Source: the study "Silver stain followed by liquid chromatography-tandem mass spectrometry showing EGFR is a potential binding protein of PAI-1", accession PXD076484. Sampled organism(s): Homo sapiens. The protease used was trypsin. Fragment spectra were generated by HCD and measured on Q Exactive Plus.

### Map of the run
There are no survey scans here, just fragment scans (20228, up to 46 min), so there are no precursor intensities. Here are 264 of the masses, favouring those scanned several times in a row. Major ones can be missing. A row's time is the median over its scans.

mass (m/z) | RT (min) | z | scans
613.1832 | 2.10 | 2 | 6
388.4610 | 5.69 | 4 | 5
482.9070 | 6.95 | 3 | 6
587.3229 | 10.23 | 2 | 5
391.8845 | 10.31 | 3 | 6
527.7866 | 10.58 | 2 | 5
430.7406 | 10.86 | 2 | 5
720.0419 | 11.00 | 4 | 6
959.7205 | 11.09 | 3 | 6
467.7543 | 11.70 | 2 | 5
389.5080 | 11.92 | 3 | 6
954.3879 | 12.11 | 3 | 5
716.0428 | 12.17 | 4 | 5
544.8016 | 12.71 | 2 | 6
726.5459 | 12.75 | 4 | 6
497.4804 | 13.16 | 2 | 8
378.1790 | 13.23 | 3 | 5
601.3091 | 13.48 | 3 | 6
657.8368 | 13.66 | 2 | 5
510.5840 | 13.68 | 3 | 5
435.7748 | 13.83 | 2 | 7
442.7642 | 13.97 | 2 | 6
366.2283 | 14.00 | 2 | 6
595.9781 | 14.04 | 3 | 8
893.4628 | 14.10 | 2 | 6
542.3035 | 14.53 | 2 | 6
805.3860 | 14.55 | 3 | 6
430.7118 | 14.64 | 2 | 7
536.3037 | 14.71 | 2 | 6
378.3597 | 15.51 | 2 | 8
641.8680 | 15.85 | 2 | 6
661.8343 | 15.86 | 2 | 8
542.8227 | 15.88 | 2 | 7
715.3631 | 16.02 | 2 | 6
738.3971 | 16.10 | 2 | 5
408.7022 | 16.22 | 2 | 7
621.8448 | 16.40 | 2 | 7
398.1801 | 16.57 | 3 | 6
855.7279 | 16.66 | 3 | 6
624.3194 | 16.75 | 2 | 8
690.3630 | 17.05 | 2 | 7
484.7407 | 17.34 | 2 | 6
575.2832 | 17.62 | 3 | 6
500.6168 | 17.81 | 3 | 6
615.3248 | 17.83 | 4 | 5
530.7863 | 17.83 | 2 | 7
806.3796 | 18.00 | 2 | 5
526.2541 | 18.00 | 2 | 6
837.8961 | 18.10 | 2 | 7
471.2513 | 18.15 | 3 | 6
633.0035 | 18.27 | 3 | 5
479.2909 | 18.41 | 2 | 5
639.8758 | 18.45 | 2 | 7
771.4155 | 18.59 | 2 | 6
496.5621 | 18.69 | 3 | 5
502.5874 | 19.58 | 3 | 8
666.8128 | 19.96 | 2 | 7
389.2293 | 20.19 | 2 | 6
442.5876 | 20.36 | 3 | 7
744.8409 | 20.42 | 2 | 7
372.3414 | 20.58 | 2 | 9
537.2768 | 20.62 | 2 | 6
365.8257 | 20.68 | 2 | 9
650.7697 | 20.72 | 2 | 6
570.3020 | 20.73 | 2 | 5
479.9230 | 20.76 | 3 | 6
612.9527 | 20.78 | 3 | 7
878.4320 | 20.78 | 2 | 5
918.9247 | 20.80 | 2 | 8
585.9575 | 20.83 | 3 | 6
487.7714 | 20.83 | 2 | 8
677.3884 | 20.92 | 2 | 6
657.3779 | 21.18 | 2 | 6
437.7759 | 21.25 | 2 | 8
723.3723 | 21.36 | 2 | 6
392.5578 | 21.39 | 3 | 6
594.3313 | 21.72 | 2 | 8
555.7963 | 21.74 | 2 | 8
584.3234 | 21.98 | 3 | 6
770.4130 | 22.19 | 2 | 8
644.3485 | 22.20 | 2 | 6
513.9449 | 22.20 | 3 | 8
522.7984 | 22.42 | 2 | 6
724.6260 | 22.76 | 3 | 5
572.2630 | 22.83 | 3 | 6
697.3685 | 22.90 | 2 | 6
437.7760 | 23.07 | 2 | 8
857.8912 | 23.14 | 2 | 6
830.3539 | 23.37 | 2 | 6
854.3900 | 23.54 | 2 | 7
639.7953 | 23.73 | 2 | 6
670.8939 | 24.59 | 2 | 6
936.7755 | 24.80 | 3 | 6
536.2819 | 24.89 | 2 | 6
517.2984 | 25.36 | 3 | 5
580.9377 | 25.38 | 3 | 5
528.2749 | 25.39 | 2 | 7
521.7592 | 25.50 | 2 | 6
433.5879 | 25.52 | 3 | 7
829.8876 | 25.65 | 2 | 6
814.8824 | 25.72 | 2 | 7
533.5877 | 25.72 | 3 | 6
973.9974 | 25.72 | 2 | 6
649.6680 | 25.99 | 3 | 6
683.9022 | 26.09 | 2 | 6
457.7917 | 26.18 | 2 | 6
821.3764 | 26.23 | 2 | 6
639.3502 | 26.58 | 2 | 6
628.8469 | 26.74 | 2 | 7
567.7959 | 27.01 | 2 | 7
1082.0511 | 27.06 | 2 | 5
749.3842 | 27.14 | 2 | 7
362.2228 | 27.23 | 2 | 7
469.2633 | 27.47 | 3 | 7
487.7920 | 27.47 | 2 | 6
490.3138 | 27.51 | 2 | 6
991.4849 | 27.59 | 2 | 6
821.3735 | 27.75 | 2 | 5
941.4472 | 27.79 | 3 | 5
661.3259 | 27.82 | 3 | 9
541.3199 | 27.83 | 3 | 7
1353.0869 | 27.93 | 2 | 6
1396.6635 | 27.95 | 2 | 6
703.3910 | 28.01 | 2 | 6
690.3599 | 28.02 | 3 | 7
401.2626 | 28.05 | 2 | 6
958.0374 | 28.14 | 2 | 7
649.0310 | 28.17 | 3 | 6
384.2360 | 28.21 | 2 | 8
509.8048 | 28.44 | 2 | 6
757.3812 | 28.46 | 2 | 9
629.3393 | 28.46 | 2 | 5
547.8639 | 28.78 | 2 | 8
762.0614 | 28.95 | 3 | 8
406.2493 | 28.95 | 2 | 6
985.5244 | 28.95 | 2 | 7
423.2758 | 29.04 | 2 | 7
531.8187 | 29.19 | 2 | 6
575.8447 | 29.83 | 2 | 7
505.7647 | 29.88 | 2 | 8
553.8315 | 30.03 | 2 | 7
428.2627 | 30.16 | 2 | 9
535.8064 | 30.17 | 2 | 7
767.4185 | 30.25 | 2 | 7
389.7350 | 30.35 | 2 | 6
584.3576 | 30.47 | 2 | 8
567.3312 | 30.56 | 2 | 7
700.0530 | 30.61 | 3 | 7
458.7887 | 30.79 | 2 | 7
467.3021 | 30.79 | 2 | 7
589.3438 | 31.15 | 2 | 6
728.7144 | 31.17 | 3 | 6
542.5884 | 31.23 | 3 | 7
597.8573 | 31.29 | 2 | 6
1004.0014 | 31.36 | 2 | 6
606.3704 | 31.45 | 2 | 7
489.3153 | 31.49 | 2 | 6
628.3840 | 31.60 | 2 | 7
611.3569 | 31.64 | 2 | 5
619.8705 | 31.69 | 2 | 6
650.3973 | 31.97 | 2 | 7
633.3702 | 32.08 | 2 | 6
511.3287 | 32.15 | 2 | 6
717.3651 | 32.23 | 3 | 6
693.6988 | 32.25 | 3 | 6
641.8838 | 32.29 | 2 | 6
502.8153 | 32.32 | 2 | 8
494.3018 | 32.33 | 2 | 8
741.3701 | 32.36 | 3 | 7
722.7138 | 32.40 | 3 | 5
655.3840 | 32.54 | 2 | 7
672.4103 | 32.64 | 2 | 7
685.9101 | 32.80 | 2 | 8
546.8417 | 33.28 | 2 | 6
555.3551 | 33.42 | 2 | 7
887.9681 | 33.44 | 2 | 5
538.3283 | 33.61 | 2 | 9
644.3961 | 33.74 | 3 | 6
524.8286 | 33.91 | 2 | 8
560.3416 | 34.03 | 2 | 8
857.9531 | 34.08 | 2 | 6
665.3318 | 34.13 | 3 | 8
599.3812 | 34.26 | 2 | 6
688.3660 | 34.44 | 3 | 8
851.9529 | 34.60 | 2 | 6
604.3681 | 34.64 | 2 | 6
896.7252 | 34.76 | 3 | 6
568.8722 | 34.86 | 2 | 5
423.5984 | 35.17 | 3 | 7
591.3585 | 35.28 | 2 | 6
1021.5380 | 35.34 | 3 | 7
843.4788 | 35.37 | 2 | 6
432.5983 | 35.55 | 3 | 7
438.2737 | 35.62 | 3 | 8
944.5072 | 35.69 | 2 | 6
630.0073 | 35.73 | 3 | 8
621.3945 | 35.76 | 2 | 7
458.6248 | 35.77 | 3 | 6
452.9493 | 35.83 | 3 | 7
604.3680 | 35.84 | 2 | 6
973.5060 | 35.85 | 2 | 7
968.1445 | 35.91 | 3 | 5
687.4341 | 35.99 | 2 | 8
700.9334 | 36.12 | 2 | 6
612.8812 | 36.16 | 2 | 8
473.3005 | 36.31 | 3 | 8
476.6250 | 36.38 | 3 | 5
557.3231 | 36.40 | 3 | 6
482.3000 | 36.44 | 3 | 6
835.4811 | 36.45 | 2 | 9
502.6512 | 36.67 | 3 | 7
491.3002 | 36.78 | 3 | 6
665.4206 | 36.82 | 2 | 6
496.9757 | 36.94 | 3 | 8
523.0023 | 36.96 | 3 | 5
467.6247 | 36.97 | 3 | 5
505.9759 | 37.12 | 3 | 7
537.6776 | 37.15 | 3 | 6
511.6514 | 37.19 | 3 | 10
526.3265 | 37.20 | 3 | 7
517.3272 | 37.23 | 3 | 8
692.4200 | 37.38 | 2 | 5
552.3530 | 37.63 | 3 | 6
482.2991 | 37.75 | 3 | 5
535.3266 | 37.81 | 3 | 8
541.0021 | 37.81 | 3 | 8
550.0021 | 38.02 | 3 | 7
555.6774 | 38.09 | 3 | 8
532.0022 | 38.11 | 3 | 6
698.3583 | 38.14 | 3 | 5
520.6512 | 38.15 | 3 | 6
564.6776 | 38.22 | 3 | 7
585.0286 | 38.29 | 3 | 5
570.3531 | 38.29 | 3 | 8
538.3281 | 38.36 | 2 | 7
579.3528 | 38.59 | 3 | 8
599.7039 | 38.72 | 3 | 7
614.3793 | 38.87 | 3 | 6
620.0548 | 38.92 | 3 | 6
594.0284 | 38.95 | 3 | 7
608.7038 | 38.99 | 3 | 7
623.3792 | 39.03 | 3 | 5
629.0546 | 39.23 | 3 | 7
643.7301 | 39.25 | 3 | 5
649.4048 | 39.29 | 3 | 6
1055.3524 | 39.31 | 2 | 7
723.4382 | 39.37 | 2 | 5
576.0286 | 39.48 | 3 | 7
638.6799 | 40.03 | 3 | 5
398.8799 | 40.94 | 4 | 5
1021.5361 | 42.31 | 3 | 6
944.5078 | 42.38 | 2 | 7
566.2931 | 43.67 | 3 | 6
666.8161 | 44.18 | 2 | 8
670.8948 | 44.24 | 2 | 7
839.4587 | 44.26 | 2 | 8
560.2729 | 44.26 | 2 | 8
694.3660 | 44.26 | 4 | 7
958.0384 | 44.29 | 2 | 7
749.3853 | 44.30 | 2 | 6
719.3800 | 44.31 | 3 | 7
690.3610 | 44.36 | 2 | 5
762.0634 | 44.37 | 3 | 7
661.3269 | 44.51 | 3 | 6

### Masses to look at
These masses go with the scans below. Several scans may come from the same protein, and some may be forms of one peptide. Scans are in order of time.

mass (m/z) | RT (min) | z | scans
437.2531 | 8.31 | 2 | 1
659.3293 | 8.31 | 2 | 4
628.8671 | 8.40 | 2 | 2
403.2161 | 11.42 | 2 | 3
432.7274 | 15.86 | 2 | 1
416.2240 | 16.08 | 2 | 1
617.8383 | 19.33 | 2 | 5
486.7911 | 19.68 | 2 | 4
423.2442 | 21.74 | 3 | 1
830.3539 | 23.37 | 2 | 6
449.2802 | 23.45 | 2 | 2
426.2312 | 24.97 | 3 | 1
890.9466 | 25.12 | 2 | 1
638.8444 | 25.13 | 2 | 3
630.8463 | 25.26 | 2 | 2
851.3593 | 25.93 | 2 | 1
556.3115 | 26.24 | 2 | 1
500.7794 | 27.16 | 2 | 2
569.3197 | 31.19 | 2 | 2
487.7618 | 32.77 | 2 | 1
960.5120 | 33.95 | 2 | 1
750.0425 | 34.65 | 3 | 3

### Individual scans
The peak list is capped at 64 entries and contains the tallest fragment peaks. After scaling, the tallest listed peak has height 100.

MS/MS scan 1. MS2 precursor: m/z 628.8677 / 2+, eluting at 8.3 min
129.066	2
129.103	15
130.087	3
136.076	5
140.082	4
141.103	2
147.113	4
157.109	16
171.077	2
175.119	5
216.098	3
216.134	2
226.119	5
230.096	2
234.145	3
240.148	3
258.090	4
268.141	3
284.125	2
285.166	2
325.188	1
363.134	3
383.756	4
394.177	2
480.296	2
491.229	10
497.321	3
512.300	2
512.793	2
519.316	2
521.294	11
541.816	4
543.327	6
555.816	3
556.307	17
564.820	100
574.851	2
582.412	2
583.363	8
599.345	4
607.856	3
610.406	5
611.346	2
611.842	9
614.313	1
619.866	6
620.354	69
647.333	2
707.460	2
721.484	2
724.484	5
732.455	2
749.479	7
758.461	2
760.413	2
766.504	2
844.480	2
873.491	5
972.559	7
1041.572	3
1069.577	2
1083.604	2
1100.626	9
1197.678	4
Assigned peaks: 129.103 (y1-H2O), 130.087 (y1-NH3), 147.113 (y1), 216.134 (y2-H2O), 234.145 (y2), 268.141 (b2-NH3), 285.166 (b2), 383.756 (b6++), 394.177 (y3), 480.296 (b4-NH3), 491.229 (y4), 497.321 (b4), 512.300 (b8++), 541.816 (y9-H2O++), 555.816 (b9++), 582.412 (a5), 610.406 (b5), 619.866 (prec-H2O++), 620.354 (prec-NH3++), 647.333 (y5), 749.479 (b6-NH3), 760.413 (y6), 766.504 (b6), 873.491 (y7), 972.559 (y8), 1083.604 (y9-NH3), 1100.626 (y9)
Putative peptide: RQVLIRPC(cam)SK
Confidence: 0.99
From: Small ribosomal subunit protein uS8 (RPS15A, P62244)

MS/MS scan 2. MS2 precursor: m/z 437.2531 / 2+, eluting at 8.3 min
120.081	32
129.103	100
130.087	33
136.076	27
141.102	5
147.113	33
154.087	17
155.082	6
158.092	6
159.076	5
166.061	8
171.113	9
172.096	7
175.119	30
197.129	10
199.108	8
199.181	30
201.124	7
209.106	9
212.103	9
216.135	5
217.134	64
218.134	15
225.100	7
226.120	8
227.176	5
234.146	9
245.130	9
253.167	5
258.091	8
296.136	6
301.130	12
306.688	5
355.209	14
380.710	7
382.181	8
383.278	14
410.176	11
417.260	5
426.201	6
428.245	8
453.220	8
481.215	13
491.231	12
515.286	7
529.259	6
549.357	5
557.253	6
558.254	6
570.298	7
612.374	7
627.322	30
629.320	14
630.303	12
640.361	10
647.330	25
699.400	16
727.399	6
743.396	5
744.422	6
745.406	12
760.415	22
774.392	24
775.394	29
Against scan 1, the neutral mass is about 383.23 Da lighter. Recurring here: that scan's y1, y2, y4, y5 and y6. Shifted by that mass: that scan's b5 to 227.176 (b2 here), b6 to 383.278 (b3 here).
Assigned peaks: 129.103 (y1-H2O), 130.087 (y1-NH3), 147.113 (y1), 199.181 (a2), 216.135 (y2-H2O), 227.176 (b2), 234.146 (y2), 380.710 (y6++), 383.278 (b3), 428.245 (prec-H2O++), 491.231 (y4), 629.320 (y5-H2O), 630.303 (y5-NH3), 640.361 (b5), 647.330 (y5), 699.400 (a6), 727.399 (b6), 743.396 (y6-NH3), 760.415 (y6)
Putative peptide: LIRPC(cam)SK
Confidence: 0.95
From: Small ribosomal subunit protein uS8 (RPS15A, P62244)

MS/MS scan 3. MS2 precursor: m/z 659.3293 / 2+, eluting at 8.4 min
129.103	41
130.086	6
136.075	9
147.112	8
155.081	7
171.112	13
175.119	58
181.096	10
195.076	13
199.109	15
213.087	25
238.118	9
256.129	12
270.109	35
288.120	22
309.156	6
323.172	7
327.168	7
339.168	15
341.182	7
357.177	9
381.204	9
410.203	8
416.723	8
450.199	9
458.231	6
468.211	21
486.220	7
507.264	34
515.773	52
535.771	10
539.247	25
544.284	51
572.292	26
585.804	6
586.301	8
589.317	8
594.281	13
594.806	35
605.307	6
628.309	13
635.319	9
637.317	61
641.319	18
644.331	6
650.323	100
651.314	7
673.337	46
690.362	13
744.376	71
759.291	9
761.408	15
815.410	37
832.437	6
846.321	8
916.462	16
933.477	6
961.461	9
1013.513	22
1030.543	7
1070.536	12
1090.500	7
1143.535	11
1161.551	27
Assigned peaks: 155.081 (int. GP), 171.112 (int. PT-CO), 175.119 (y1), 181.096 (int. PT-H2O), 199.109 (int. PT), 213.087 (b2-H2O), 238.118 (int. TGP-H2O), 256.129 (int. TGP), 270.109 (b3-H2O), 288.120 (b3), 327.168 (int. GPTA), 341.182 (int. PTAA), 357.177 (int. TGPT), 381.204 (y7++), 416.723 (y8++), 468.211 (b5-H2O), 486.220 (b5), 507.264 (y10-NH3++), 515.773 (y10++), 535.771 (y11-NH3++), 539.247 (b6-H2O), 544.284 (y11++), 572.292 (y5-NH3), 585.804 (y12-H2O++), 586.301 (y12-NH3++), 589.317 (y5), 594.806 (y12++), 650.323 (prec-H2O++), 673.337 (y6-NH3), 690.362 (y6), 744.376 (y7-NH3), 761.408 (y7), 815.410 (y8-NH3), 832.437 (y8), 916.462 (y9-NH3), 933.477 (y9), 1013.513 (y10-NH3), 1030.543 (y10), 1070.536 (y11-NH3), 1143.535 (b12)
Putative peptide: (ac)-STGPTAATGSNRR
Confidence: 0.99
From: Vesicle-associated membrane protein 3 (VAMP3, Q15836)

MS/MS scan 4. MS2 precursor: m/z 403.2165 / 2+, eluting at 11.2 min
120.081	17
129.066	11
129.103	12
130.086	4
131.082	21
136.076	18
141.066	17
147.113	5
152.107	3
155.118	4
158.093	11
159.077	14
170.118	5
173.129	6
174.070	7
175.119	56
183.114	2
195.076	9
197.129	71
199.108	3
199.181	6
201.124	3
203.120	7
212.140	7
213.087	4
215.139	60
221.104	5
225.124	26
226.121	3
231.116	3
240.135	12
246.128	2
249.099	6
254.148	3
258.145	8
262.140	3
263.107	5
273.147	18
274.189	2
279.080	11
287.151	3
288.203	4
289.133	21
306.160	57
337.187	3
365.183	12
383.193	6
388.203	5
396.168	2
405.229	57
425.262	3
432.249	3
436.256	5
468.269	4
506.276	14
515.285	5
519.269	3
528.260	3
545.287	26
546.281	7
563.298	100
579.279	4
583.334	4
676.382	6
Assigned peaks: 131.082 (int. GT-CO), 141.066 (int. GT-H2O), 158.093 (y1-NH3), 159.077 (int. GT), 173.129 (int. TV-CO), 175.119 (y1), 183.114 (int. TV-H2O), 201.124 (int. TV), 203.120 (int. VM-CO), 215.139 (a2), 225.124 (b2-H2O), 231.116 (int. VM), 240.135 (int. GTV-H2O), 258.145 (int. GTV), 273.147 (y5-H2O++), 289.133 (y2-NH3), 306.160 (y2), 383.193 (b4-H2O), 388.203 (y3-NH3), 405.229 (y3), 506.276 (y4), 545.287 (y5-H2O), 563.298 (y5), 676.382 (y6)
Putative peptide: ELGTVMR
Confidence: 0.99
From: Calmodulin-1 (CALM1, P0DP23) (or a close relative)

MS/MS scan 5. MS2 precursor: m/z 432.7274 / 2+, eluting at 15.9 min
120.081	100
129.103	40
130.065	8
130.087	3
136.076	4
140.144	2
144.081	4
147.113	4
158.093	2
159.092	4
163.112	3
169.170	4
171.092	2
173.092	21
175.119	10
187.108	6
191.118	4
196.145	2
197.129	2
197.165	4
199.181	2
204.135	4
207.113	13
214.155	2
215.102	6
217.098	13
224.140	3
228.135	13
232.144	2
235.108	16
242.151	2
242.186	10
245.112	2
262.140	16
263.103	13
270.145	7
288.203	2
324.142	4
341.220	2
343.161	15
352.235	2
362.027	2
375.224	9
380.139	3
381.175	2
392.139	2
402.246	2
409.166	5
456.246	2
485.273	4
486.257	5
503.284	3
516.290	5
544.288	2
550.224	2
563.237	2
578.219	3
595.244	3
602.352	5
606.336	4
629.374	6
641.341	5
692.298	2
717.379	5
Assigned peaks: 120.081 (imm. F), 235.108 (a2), 245.112 (y2-NH3), 262.140 (y2), 263.103 (b2), 341.220 (int. VQL), 343.161 (int. DVQ), 375.224 (y3), 456.246 (int. DVQL), 485.273 (y4-H2O), 486.257 (y4-NH3), 503.284 (y4), 602.352 (y5), 717.379 (y6)
Putative peptide: FDVQLKD
Confidence: 0.99
From: Small ribosomal subunit protein uS8 (RPS15A, P62244)

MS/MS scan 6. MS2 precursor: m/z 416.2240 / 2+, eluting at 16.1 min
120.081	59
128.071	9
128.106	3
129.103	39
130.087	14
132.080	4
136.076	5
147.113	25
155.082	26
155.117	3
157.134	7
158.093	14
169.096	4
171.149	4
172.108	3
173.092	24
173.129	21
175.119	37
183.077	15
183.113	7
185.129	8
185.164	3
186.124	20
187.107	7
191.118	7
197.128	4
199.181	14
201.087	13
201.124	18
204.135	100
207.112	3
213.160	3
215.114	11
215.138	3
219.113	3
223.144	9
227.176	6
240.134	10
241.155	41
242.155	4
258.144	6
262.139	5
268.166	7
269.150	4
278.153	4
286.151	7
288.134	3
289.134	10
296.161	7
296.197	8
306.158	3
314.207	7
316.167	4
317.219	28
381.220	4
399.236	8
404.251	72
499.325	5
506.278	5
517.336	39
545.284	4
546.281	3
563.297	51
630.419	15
Relative to scan 4, the neutral mass is about 26.01 Da heavier. Shared peaks include scan 4's y1, y2, y4 and y5.
Assigned peaks: 128.071 (a1), 158.093 (y1-NH3), 175.119 (y1), 241.155 (a2), 269.150 (b2), 289.134 (y2-NH3), 306.158 (y2), 506.278 (y4), 545.284 (y5-H2O), 563.297 (y5)
Putative peptide: (+26)-ELGTVMR
Confidence: 0.80
From: Calmodulin-1 (CALM1, P0DP23) (or a close relative), if the peptide is right

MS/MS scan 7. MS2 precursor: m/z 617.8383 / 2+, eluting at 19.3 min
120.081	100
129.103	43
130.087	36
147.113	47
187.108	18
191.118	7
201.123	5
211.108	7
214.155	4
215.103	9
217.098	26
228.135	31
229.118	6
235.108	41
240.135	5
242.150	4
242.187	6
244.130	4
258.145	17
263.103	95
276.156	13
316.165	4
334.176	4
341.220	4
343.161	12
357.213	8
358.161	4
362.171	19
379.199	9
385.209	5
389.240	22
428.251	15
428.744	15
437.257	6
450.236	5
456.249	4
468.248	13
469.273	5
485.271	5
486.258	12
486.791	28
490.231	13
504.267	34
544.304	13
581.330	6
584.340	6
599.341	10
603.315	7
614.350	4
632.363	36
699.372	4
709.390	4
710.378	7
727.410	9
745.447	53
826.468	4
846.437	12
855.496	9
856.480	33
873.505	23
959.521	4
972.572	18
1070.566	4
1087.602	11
Relative to scan 5, this peptide measures about 370.22 Da heavier. Shared peaks include scan 5's b2. Moved by the same mass: scan 5's y2 to 632.363 (y5 here), y3 to 745.447 (y6 here), y4 to 873.505 (y7 here), y5 to 972.572 (y8 here), y6 to 1087.602 (y9 here).
Assigned peaks: 120.081 (imm. F), 129.103 (y1-H2O), 130.087 (y1-NH3), 147.113 (y1), 187.108 (int. DV-CO), 201.123 (int. DL-CO), 214.155 (int. QL-CO), 215.103 (int. DV), 228.135 (int. VQ), 229.118 (int. DL), 235.108 (a2), 242.150 (int. QL), 242.187 (int. LK), 244.130 (int. KD), 258.145 (y2-H2O), 263.103 (b2), 276.156 (y2), 334.176 (a3), 341.220 (int. VQL), 343.161 (int. DVQ), 357.213 (int. LKD), 358.161 (int. DLE), 362.171 (b3), 389.240 (y3), 428.251 (y7-H2O++), 428.744 (y7-NH3++), 437.257 (y7++), 456.249 (int. DVQL), 485.271 (int. QLKD), 486.258 (y4-H2O), 486.791 (y8++), 490.231 (b4), 504.267 (y4), 544.304 (y9++), 603.315 (b5), 614.350 (y5-H2O), 632.363 (y5), 745.447 (y6), 846.437 (b7), 855.496 (y7-H2O), 856.480 (y7-NH3), 873.505 (y7), 959.521 (b8), 972.572 (y8), 1087.602 (y9)
Putative peptide: FDVQLKDLEK
Confidence: 0.99
From: Small ribosomal subunit protein uS8 (RPS15A, P62244)

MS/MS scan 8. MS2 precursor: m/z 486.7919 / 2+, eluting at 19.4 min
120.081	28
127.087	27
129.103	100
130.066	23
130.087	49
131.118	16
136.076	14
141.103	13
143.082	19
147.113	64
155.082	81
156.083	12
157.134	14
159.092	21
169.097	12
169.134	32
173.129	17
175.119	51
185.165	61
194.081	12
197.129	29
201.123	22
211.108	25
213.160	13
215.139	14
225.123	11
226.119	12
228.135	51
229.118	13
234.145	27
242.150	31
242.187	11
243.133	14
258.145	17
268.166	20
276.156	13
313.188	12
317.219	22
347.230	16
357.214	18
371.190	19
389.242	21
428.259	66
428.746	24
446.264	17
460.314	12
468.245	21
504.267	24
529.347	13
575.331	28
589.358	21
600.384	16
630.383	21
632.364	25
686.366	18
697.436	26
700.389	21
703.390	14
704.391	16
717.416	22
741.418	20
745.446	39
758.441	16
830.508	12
Compared with scan 7, the neutral mass is about 262.09 Da lighter. Shared peaks include that scan's y1, y2, y3, y4, y5 and y6. Shifted by that mass: scan 7's b4 to 228.135 (b2 here).
Assigned peaks: 129.103 (y1-H2O), 130.087 (y1-NH3), 147.113 (y1), 211.108 (b2-NH3), 228.135 (b2), 258.145 (y2-H2O), 276.156 (y2), 357.214 (int. LKD), 389.242 (y3), 428.746 (y7-NH3++), 504.267 (y4), 632.364 (y5), 745.446 (y6)
Putative peptide: VQLKDLEK
Confidence: 0.98
From: Small ribosomal subunit protein uS8 (RPS15A, P62244)

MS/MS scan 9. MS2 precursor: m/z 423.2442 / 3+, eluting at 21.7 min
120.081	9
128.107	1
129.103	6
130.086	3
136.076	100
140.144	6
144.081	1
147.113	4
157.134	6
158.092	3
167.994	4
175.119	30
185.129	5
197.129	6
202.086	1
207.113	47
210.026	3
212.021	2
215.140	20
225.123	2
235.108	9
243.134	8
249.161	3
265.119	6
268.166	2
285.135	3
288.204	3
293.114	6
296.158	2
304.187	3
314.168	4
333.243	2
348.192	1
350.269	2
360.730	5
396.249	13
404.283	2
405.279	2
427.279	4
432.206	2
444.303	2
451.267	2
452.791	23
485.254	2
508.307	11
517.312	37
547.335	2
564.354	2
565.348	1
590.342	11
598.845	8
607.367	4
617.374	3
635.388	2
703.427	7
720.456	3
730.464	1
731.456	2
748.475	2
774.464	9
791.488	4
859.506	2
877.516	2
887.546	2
Assigned peaks: 136.076 (imm. Y), 157.134 (int. LA-CO), 158.092 (y1-NH3), 175.119 (y1), 185.129 (int. LA), 207.113 (a2), 215.140 (int. EL-CO), 225.123 (int. EL-H2O), 235.108 (b2), 243.134 (int. EL), 265.119 (int. YE-CO), 293.114 (int. YE), 304.187 (y4++), 348.192 (int. ALY), 360.730 (y5++), 396.249 (y6++), 427.279 (y3-NH3), 444.303 (y3), 452.791 (y7++), 508.307 (y8-H2O++), 517.312 (y8++), 590.342 (y4-NH3), 598.845 (y9++), 607.367 (y4), 703.427 (y5-NH3), 720.456 (y5), 774.464 (y6-NH3), 791.488 (y6), 887.546 (y7-NH3)
Putative peptide: AYELALYLRR
Confidence: 0.99
From: Isoform IIb of Profilin-2 (PFN2, P35080-2)

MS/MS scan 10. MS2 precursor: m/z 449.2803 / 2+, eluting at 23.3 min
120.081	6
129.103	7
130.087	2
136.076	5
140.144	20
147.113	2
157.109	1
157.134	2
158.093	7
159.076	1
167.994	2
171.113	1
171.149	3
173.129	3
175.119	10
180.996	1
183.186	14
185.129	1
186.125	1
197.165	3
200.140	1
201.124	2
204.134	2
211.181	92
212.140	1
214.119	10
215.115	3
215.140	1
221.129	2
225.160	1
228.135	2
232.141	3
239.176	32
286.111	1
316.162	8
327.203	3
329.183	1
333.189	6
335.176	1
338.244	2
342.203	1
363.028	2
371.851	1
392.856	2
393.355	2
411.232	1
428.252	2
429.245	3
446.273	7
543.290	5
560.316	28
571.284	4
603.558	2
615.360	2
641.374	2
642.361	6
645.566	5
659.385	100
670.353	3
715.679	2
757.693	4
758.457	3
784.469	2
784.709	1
Assigned peaks: 157.109 (y1-H2O), 158.093 (y1-NH3), 159.076 (int. TG), 175.119 (y1), 186.125 (int. VN-CO), 200.140 (int. NL-CO), 211.181 (a2), 214.119 (int. VN), 215.115 (y2-NH3), 215.140 (int. LT), 228.135 (int. NL), 232.141 (y2), 239.176 (b2), 316.162 (y3-NH3), 327.203 (int. VNL), 329.183 (int. NLT), 333.189 (y3), 338.244 (b3), 428.252 (int. VNLT), 429.245 (y4-NH3), 446.273 (y4), 543.290 (y5-NH3), 560.316 (y5), 641.374 (y6-H2O), 642.361 (y6-NH3), 659.385 (y6), 758.457 (y7)
Putative peptide: (+26)-IVVNLTGR
Confidence: 0.80
From: Small ribosomal subunit protein uS8 (RPS15A, P62244), if the peptide is right

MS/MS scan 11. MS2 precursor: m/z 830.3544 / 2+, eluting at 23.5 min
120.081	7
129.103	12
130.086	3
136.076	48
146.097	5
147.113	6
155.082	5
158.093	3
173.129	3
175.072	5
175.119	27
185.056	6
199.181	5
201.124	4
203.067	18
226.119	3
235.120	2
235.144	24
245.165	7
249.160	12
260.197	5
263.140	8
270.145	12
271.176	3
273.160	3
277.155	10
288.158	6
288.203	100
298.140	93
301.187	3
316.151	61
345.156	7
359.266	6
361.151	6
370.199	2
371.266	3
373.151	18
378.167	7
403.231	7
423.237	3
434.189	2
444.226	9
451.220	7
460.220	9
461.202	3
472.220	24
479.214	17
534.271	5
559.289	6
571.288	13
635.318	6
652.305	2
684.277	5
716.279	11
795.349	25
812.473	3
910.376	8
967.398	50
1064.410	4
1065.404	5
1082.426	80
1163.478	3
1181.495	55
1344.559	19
Assigned peaks: 136.076 (imm. Y), 158.093 (y1-NH3), 173.129 (int. SL-CO), 175.072 (a2), 175.119 (y1), 185.056 (b2-H2O), 201.124 (int. SL), 203.067 (b2), 235.144 (int. YV-CO), 249.160 (int. LY-CO), 263.140 (int. YV), 271.176 (y2-NH3), 277.155 (int. LY), 288.158 (a3), 288.203 (y2), 298.140 (b3-H2O), 316.151 (b3), 378.167 (int. YVD), 403.231 (y3), 451.220 (a4), 461.202 (b4-H2O), 479.214 (b4), 534.271 (y4), 635.318 (y5), 795.349 (y6), 910.376 (y7), 967.398 (y8), 1064.410 (y9-H2O), 1065.404 (y9-NH3), 1082.426 (y9), 1163.478 (y10-H2O), 1181.495 (y10), 1344.559 (y11)
Putative peptide: DSLYVDGDC(cam)TMDIR
Confidence: 0.99
From: Isoform IIb of Profilin-2 (PFN2, P35080-2) (or a close relative)

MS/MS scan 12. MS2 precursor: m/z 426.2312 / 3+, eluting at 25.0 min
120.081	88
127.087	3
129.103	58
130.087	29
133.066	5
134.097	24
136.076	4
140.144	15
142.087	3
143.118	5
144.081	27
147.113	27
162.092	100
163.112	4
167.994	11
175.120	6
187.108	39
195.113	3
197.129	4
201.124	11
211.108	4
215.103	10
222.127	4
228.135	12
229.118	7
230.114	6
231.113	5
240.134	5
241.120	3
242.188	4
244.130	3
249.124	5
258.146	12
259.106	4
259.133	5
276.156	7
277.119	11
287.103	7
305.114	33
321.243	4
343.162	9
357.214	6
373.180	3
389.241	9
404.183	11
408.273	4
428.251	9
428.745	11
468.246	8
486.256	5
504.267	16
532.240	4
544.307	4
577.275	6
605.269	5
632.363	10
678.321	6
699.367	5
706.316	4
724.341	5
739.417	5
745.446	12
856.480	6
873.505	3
Against scan 7, the neutral mass is about 42.01 Da heavier. The peaks in common include scan 7's y1, y2, y3, y4, y5, y6, y7 and y9++. Moved by the same mass: that scan's b2 to 305.114, b3 to 404.183, b4 to 532.240.
Assigned peaks: 120.081 (imm. F), 129.103 (y1-H2O), 130.087 (y1-NH3), 147.113 (y1), 162.092 (a1), 187.108 (int. DV-CO), 201.124 (int. DL-CO), 215.103 (int. DV), 228.135 (int. VQ), 229.118 (int. DL), 242.188 (int. LK), 244.130 (int. KD), 258.146 (y2-H2O), 259.133 (y2-NH3), 276.156 (y2), 277.119 (a2), 287.103 (b2-H2O), 305.114 (b2), 343.162 (int. DVQ), 357.214 (int. LKD), 389.241 (y3), 404.183 (b3), 428.251 (y7-H2O++), 428.745 (y7-NH3++), 486.256 (y4-H2O), 504.267 (y4), 532.240 (b4), 544.307 (y9++), 632.363 (y5), 745.446 (y6), 856.480 (y7-NH3), 873.505 (y7)
Putative peptide: (ac)-FDVQLKDLEK
Confidence: 0.85
From: Small ribosomal subunit protein uS8 (RPS15A, P62244)

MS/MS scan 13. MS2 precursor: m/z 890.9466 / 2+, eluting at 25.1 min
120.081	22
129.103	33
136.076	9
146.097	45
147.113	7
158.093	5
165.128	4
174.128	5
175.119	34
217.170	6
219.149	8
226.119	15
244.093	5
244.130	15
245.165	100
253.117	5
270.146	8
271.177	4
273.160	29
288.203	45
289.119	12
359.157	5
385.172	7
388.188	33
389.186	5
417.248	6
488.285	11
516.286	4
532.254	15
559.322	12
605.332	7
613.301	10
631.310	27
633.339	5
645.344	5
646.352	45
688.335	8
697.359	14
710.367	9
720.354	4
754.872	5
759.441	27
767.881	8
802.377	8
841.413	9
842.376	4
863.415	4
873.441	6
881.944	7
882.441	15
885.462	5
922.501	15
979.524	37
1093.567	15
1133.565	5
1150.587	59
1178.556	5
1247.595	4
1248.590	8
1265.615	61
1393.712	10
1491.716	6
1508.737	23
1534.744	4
Assigned peaks: 120.081 (imm. F), 136.076 (imm. Y), 158.093 (y1-NH3), 175.119 (y1), 244.130 (int. DK), 245.165 (a2), 271.177 (y2-NH3), 273.160 (b2), 288.203 (y2), 359.157 (int. DKD), 388.188 (b3), 417.248 (y3), 488.285 (y4), 516.286 (b4), 559.322 (y5), 613.301 (b5-H2O), 631.310 (b5), 646.352 (y6), 688.335 (b6), 697.359 (y13++), 754.872 (y14++), 759.441 (y7), 802.377 (b7), 842.376 (b8-NH3), 881.944 (prec-H2O++), 882.441 (prec-NH3++), 922.501 (y8), 979.524 (y9), 1093.567 (y10), 1133.565 (y11-NH3), 1150.587 (y11), 1247.595 (y12-H2O), 1248.590 (y12-NH3), 1265.615 (y12), 1393.712 (y13), 1491.716 (y14-NH3), 1508.737 (y14)
Putative peptide: (+26)-VFDKDGNGYISAAELR
Confidence: 0.85
From: Calmodulin-1 (CALM1, P0DP23)

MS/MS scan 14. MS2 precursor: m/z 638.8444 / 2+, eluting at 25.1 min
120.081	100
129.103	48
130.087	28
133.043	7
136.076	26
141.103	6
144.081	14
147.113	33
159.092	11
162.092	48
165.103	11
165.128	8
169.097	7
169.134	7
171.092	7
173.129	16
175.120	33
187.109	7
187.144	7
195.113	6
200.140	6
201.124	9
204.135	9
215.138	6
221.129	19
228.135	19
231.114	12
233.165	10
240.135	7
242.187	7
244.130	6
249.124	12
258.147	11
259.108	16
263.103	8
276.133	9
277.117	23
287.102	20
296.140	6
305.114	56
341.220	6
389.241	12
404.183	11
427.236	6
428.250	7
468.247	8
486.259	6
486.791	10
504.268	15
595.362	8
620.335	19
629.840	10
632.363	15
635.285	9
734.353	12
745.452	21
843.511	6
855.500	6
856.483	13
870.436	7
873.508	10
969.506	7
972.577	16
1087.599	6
Same neutral mass as scan 12, in a different charge state and at about the same time. The peaks in common include scan 12's b2, b3, y1, y3, y4, y5, y6 and y7.
Assigned peaks: 120.081 (imm. F), 129.103 (y1-H2O), 130.087 (y1-NH3), 147.113 (y1), 162.092 (a1), 200.140 (int. VQ-CO), 228.135 (int. VQ), 242.187 (int. LK), 244.130 (int. KD), 258.147 (y2-H2O), 277.117 (a2), 287.102 (b2-H2O), 305.114 (b2), 341.220 (int. VQL), 389.241 (y3), 404.183 (b3), 428.250 (y7-H2O++), 486.259 (y4-H2O), 486.791 (y8++), 504.268 (y4), 629.840 (prec-H2O++), 632.363 (y5), 745.452 (y6), 855.500 (y7-H2O), 856.483 (y7-NH3), 870.436 (b7-H2O), 873.508 (y7), 972.577 (y8), 1087.599 (y9)
Putative peptide: (ac)-FDVQLKDLEK
Confidence: 0.85
From: Small ribosomal subunit protein uS8 (RPS15A, P62244)

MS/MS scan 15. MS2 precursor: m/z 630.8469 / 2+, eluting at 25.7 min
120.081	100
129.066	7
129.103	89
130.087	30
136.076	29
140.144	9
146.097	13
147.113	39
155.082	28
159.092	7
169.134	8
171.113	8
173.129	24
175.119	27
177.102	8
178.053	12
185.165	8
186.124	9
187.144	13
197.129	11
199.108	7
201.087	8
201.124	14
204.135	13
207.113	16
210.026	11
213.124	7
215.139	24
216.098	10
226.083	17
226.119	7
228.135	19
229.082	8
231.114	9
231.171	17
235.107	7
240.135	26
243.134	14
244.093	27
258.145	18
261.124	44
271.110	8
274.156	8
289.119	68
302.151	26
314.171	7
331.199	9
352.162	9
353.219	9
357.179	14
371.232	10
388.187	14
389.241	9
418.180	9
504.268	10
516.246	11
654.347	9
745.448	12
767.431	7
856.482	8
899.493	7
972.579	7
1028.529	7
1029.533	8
Against scan 7, the neutral mass is about 26.02 Da heavier. The peaks in common include that scan's y1, y3, y4, y6 and y8. Moved by the same mass: that scan's b2 to 289.119, b3 to 388.187, b4 to 516.246.
Assigned peaks: 120.081 (imm. F), 129.103 (y1-H2O), 130.087 (y1-NH3), 146.097 (a1), 147.113 (y1), 258.145 (y2-H2O), 261.124 (a2), 271.110 (b2-H2O), 289.119 (b2), 371.232 (y3-H2O), 388.187 (b3), 389.241 (y3), 504.268 (y4), 516.246 (b4), 745.448 (y6), 856.482 (y7-NH3), 972.579 (y8)
Putative peptide: (+26)-FDVQLKDLEK
Confidence: 0.85
From: Small ribosomal subunit protein uS8 (RPS15A, P62244)

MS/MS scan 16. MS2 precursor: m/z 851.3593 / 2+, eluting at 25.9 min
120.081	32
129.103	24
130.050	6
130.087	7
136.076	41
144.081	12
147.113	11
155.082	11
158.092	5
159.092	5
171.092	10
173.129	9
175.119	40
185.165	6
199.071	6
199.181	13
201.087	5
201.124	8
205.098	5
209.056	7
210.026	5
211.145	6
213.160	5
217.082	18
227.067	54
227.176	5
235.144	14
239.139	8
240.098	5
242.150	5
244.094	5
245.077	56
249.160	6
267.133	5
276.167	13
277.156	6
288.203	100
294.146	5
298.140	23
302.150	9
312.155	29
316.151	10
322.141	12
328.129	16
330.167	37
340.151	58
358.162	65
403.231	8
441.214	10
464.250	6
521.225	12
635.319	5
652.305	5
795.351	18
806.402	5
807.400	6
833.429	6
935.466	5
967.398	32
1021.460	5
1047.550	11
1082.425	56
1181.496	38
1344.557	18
Compared with scan 11, this peptide measures about 42.01 Da heavier. Recurring here: that scan's y2, y3, y5, y6, y8, y9, y10 and y11. Shifted by that mass: that scan's b2 to 245.077, b3 to 358.162, b4 to 521.225.
Assigned peaks: 130.050 (a1), 136.076 (imm. Y), 158.092 (y1-NH3), 173.129 (int. SL-CO), 175.119 (y1), 201.124 (int. SL), 217.082 (a2), 227.067 (b2-H2O), 245.077 (b2), 249.160 (int. LY-CO), 277.156 (int. LY), 288.203 (y2), 330.167 (a3), 340.151 (b3-H2O), 358.162 (b3), 403.231 (y3), 521.225 (b4), 635.319 (y5), 795.351 (y6), 967.398 (y8), 1082.425 (y9), 1181.496 (y10), 1344.557 (y11)
Putative peptide: (ac)-DSLYVDGDC(cam)TMDIR
Confidence: 0.85
From: Isoform IIb of Profilin-2 (PFN2, P35080-2) (or a close relative)

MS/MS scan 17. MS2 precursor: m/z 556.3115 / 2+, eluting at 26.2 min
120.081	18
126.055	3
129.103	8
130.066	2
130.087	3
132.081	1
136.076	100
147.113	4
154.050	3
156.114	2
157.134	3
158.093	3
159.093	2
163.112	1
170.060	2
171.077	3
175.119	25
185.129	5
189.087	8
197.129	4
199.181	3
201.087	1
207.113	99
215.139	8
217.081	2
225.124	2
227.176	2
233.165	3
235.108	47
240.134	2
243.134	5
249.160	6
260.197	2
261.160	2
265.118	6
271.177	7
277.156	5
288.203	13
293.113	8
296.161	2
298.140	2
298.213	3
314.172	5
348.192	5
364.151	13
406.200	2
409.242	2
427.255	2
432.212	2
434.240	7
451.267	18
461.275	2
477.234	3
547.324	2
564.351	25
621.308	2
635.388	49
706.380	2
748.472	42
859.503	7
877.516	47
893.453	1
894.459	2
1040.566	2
Relative to scan 9, this peptide measures about 156.10 Da lighter. Recurring here: scan 9's b2 and y1. Moved by the same mass: that scan's y3 to 288.203 (y2 here), y4 to 451.267 (y3 here), y5 to 564.351 (y4 here), y6 to 635.388 (y5 here).
Assigned peaks: 136.076 (imm. Y), 157.134 (int. LA-CO), 158.093 (y1-NH3), 175.119 (y1), 185.129 (int. LA), 207.113 (a2), 215.139 (int. EL-CO), 225.124 (int. EL-H2O), 235.108 (b2), 243.134 (int. EL), 249.160 (int. LY-CO), 265.118 (int. YE-CO), 271.177 (y2-NH3), 277.156 (int. LY), 288.203 (y2), 293.113 (int. YE), 296.161 (int. ELA-H2O), 298.213 (int. LAL), 314.172 (int. ELA), 348.192 (int. ALY), 364.151 (b3), 406.200 (int. YEL), 427.255 (int. ELAL), 434.240 (y3-NH3), 451.267 (y3), 461.275 (int. LALY), 477.234 (b4), 547.324 (y4-NH3), 564.351 (y4), 635.388 (y5), 748.472 (y6), 859.503 (y7-H2O), 877.516 (y7)
Putative peptide: AYELALYLR
Confidence: 0.99
From: Isoform IIb of Profilin-2 (PFN2, P35080-2)

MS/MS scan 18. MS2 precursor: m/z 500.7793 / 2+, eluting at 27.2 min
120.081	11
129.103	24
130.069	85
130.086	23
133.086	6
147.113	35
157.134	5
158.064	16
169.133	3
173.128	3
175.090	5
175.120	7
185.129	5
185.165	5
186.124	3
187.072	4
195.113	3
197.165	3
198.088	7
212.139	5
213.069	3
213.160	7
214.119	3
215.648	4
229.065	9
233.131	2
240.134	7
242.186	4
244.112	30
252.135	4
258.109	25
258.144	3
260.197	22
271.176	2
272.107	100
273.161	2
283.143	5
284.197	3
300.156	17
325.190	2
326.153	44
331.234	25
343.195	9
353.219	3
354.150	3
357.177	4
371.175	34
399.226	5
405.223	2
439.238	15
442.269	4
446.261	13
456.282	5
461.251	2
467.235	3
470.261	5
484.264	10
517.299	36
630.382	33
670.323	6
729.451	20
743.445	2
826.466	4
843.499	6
Assigned peaks: 129.103 (y1-H2O), 130.069 (a1), 130.086 (y1-NH3), 147.113 (y1), 157.134 (int. LA-CO), 158.064 (b1), 185.129 (int. LA), 185.165 (int. VL-CO), 186.124 (int. NV-CO), 187.072 (int. AD), 213.160 (int. VL), 214.119 (int. NV), 242.186 (y2-H2O), 244.112 (a2), 258.109 (int. ADA), 260.197 (y2), 272.107 (b2), 284.197 (int. VLA), 300.156 (int. LAD), 331.234 (y3), 354.150 (b3-NH3), 371.175 (b3), 399.226 (int. VLAD), 446.261 (y4), 467.235 (b4-NH3), 484.264 (b4), 517.299 (y5), 630.382 (y6), 670.323 (b6), 729.451 (y7), 826.466 (y8-NH3), 843.499 (y8)
Putative peptide: (+26)-MNVLADALK
Confidence: 0.90
From: Small ribosomal subunit protein uS8 (RPS15A, P62244)

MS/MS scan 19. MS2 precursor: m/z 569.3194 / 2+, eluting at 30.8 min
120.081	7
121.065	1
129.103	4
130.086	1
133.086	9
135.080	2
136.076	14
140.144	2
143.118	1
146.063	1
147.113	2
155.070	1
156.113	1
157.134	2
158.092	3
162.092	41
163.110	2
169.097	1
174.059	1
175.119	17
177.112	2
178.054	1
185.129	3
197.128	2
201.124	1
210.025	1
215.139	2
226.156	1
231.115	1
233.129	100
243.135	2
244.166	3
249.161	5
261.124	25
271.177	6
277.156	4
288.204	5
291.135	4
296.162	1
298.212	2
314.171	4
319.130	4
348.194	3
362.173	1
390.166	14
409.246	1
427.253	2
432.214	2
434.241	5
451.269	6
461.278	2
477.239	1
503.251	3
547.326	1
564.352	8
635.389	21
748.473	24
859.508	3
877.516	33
Against scan 17, this peptide measures about 26.02 Da heavier. Recurring here: that scan's y1, y2, y3, y4, y5, y6 and y7. Moved by the same mass: that scan's b2 to 261.124, b3 to 390.166, b4 to 503.251.
Assigned peaks: 136.076 (imm. Y), 157.134 (int. LA-CO), 158.092 (y1-NH3), 175.119 (y1), 185.129 (int. LA), 215.139 (int. EL-CO), 233.129 (a2), 243.135 (int. EL), 249.161 (int. LY-CO), 261.124 (b2), 271.177 (y2-NH3), 277.156 (int. LY), 288.204 (y2), 296.162 (int. ELA-H2O), 298.212 (int. LAL), 314.171 (int. ELA), 348.194 (int. ALY), 362.173 (a3), 390.166 (b3), 427.253 (int. ELAL), 434.241 (y3-NH3), 451.269 (y3), 461.278 (int. LALY), 477.239 (int. YELA), 503.251 (b4), 547.326 (y4-NH3), 564.352 (y4), 635.389 (y5), 748.473 (y6), 859.508 (y7-H2O), 877.516 (y7)
Putative peptide: (+26)-AYELALYLR
Confidence: 0.85
From: Isoform IIb of Profilin-2 (PFN2, P35080-2)

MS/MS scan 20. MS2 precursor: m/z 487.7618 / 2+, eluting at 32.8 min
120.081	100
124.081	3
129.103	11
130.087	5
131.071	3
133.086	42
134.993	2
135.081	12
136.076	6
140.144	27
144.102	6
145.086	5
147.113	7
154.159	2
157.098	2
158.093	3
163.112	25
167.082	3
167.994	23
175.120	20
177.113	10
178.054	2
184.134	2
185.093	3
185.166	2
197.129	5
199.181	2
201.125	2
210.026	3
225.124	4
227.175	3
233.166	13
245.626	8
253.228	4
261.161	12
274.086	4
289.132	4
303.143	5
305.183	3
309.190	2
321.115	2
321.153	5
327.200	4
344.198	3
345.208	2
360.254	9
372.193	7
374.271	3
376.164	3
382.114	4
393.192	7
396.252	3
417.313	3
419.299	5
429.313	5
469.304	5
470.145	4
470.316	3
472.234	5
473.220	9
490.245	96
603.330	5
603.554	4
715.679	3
Assigned peaks: 120.081 (imm. F), 157.098 (int. PS-CO), 158.093 (y1-NH3), 167.082 (int. PS-H2O), 175.120 (y1), 185.093 (int. PS), 197.129 (a2), 225.124 (b2), 233.166 (int. LF-CO), 245.626 (y4++), 261.161 (int. LF), 289.132 (y2-NH3), 344.198 (a3), 372.193 (b3), 376.164 (y3-NH3), 393.192 (y3), 472.234 (y4-H2O), 473.220 (y4-NH3), 490.245 (y4), 603.330 (y5)
Putative peptide: (pyro)-QLFLPSMR
Confidence: 0.99
From: Guanine nucleotide exchange factor MSS4 (RABIF, P47224)

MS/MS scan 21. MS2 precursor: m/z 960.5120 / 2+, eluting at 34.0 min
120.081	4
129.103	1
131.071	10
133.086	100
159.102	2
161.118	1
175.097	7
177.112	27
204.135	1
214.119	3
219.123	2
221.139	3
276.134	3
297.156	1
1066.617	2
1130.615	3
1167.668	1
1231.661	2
Assigned peaks: 120.081 (imm. F), 129.103 (y1-H2O), 204.135 (y2), 214.119 (b3), 1066.617 (y10-CH4SO), 1130.615 (y10), 1167.668 (y11-CH4SO), 1231.661 (y11)
Putative peptide: GGVFQSITPIEIDM(ox)IVGK
Confidence: 0.60
From: Isoform IIb of Profilin-2 (PFN2, P35080-2) (or a close relative), if the peptide is right

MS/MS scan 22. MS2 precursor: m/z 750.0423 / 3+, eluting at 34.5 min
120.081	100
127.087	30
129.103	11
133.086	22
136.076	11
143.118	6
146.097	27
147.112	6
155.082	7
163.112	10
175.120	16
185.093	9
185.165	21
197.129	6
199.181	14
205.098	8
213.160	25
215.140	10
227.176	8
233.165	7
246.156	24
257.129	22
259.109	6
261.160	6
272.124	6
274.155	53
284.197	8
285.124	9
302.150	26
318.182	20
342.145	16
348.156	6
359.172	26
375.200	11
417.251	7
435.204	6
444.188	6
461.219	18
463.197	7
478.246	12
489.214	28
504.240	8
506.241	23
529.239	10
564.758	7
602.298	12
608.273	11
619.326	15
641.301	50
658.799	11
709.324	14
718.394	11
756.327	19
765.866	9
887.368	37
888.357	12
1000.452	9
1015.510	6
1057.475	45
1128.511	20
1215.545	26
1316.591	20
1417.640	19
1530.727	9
Assigned peaks: 120.081 (imm. F), 127.087 (a1), 155.082 (b1), 175.120 (y1), 185.165 (int. IV-CO), 197.129 (int. LT-H2O), 205.098 (int. FG), 213.160 (int. IV), 215.140 (int. LT), 233.165 (int. FI-CO), 246.156 (y2), 261.160 (int. FI), 274.155 (a2), 285.124 (b2-NH3), 302.150 (b2), 318.182 (int. GFI), 342.145 (b3-NH3), 359.172 (b3), 375.200 (y3), 417.251 (int. GFIV), 444.188 (y7++), 478.246 (a4), 489.214 (b4-NH3), 504.240 (y4), 506.241 (b4), 529.239 (y9++), 564.758 (y10++), 602.298 (b5-NH3), 608.273 (y11++), 619.326 (b5), 641.301 (y5), 658.799 (y12++), 709.324 (y13++), 718.394 (b6), 756.327 (y6), 765.866 (y14++), 887.368 (y7), 1000.452 (y8), 1057.475 (y9), 1128.511 (y10), 1215.545 (y11), 1316.591 (y12), 1417.640 (y13), 1530.727 (y14)
Putative peptide: (+26)-QFGFIVLTTSAGIMDHEEAR
Confidence: 0.90
From: Small ribosomal subunit protein uS8 (RPS15A, P62244)

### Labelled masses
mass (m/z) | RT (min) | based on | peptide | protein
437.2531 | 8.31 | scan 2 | LIRPC(cam)SK | RPS15A
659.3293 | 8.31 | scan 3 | (ac)-STGPTAATGSNRR | VAMP3
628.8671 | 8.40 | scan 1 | RQVLIRPC(cam)SK | RPS15A
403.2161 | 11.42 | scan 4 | ELGTVMR | CALM1 (or a close relative)
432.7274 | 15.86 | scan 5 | FDVQLKD | RPS15A
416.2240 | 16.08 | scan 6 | (+26)-ELGTVMR (uncertain) | CALM1 (or a close relative), if the peptide is right
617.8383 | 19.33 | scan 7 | FDVQLKDLEK | RPS15A
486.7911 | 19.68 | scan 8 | VQLKDLEK | RPS15A
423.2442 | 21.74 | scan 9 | AYELALYLRR | PFN2
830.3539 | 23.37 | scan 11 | DSLYVDGDC(cam)TMDIR | PFN2 (or a close relative)
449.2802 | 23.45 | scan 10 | (+26)-IVVNLTGR (uncertain) | RPS15A, if the peptide is right
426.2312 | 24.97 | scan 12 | (ac)-FDVQLKDLEK | RPS15A
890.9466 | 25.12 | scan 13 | (+26)-VFDKDGNGYISAAELR | CALM1
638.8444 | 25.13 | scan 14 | (ac)-FDVQLKDLEK | RPS15A
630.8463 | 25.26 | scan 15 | (+26)-FDVQLKDLEK | RPS15A
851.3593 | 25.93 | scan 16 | (ac)-DSLYVDGDC(cam)TMDIR | PFN2 (or a close relative)
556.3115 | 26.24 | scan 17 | AYELALYLR | PFN2
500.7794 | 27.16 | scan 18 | (+26)-MNVLADALK | RPS15A
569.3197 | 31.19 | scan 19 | (+26)-AYELALYLR | PFN2
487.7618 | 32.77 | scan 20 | (pyro)-QLFLPSMR | RABIF
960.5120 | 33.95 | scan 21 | GGVFQSITPIEIDM(ox)IVGK (uncertain) | PFN2 (or a close relative), if the peptide is right
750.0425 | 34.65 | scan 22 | (+26)-QFGFIVLTTSAGIMDHEEAR | RPS15A

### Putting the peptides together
- Scans 1, 2, 5, 7, 8, 12, 14, 15, 18 and 22: 7 peptides of Small ribosomal subunit protein uS8 (RPS15A, P62244). These scans cover residues 4-12, 23-32, 79-88 and 98-117 of its 130 residues. Scan 10 may belong here too.
- Scans 4 and 13: 2 peptides of Calmodulin-1 (CALM1, P0DP23). These scans cover residues 32-38 and 92-107 of its 149 residues. 1 of the peptides could also come from a close relative. Scan 6 may belong here too.
- Scans 9, 11, 16, 17 and 19: 3 peptides of Isoform IIb of Profilin-2 (PFN2, P35080-2). These scans cover residues 76-89 and 128-137 of its 140 residues. 1 of the peptides could also come from a close relative. Scan 21 may belong here too.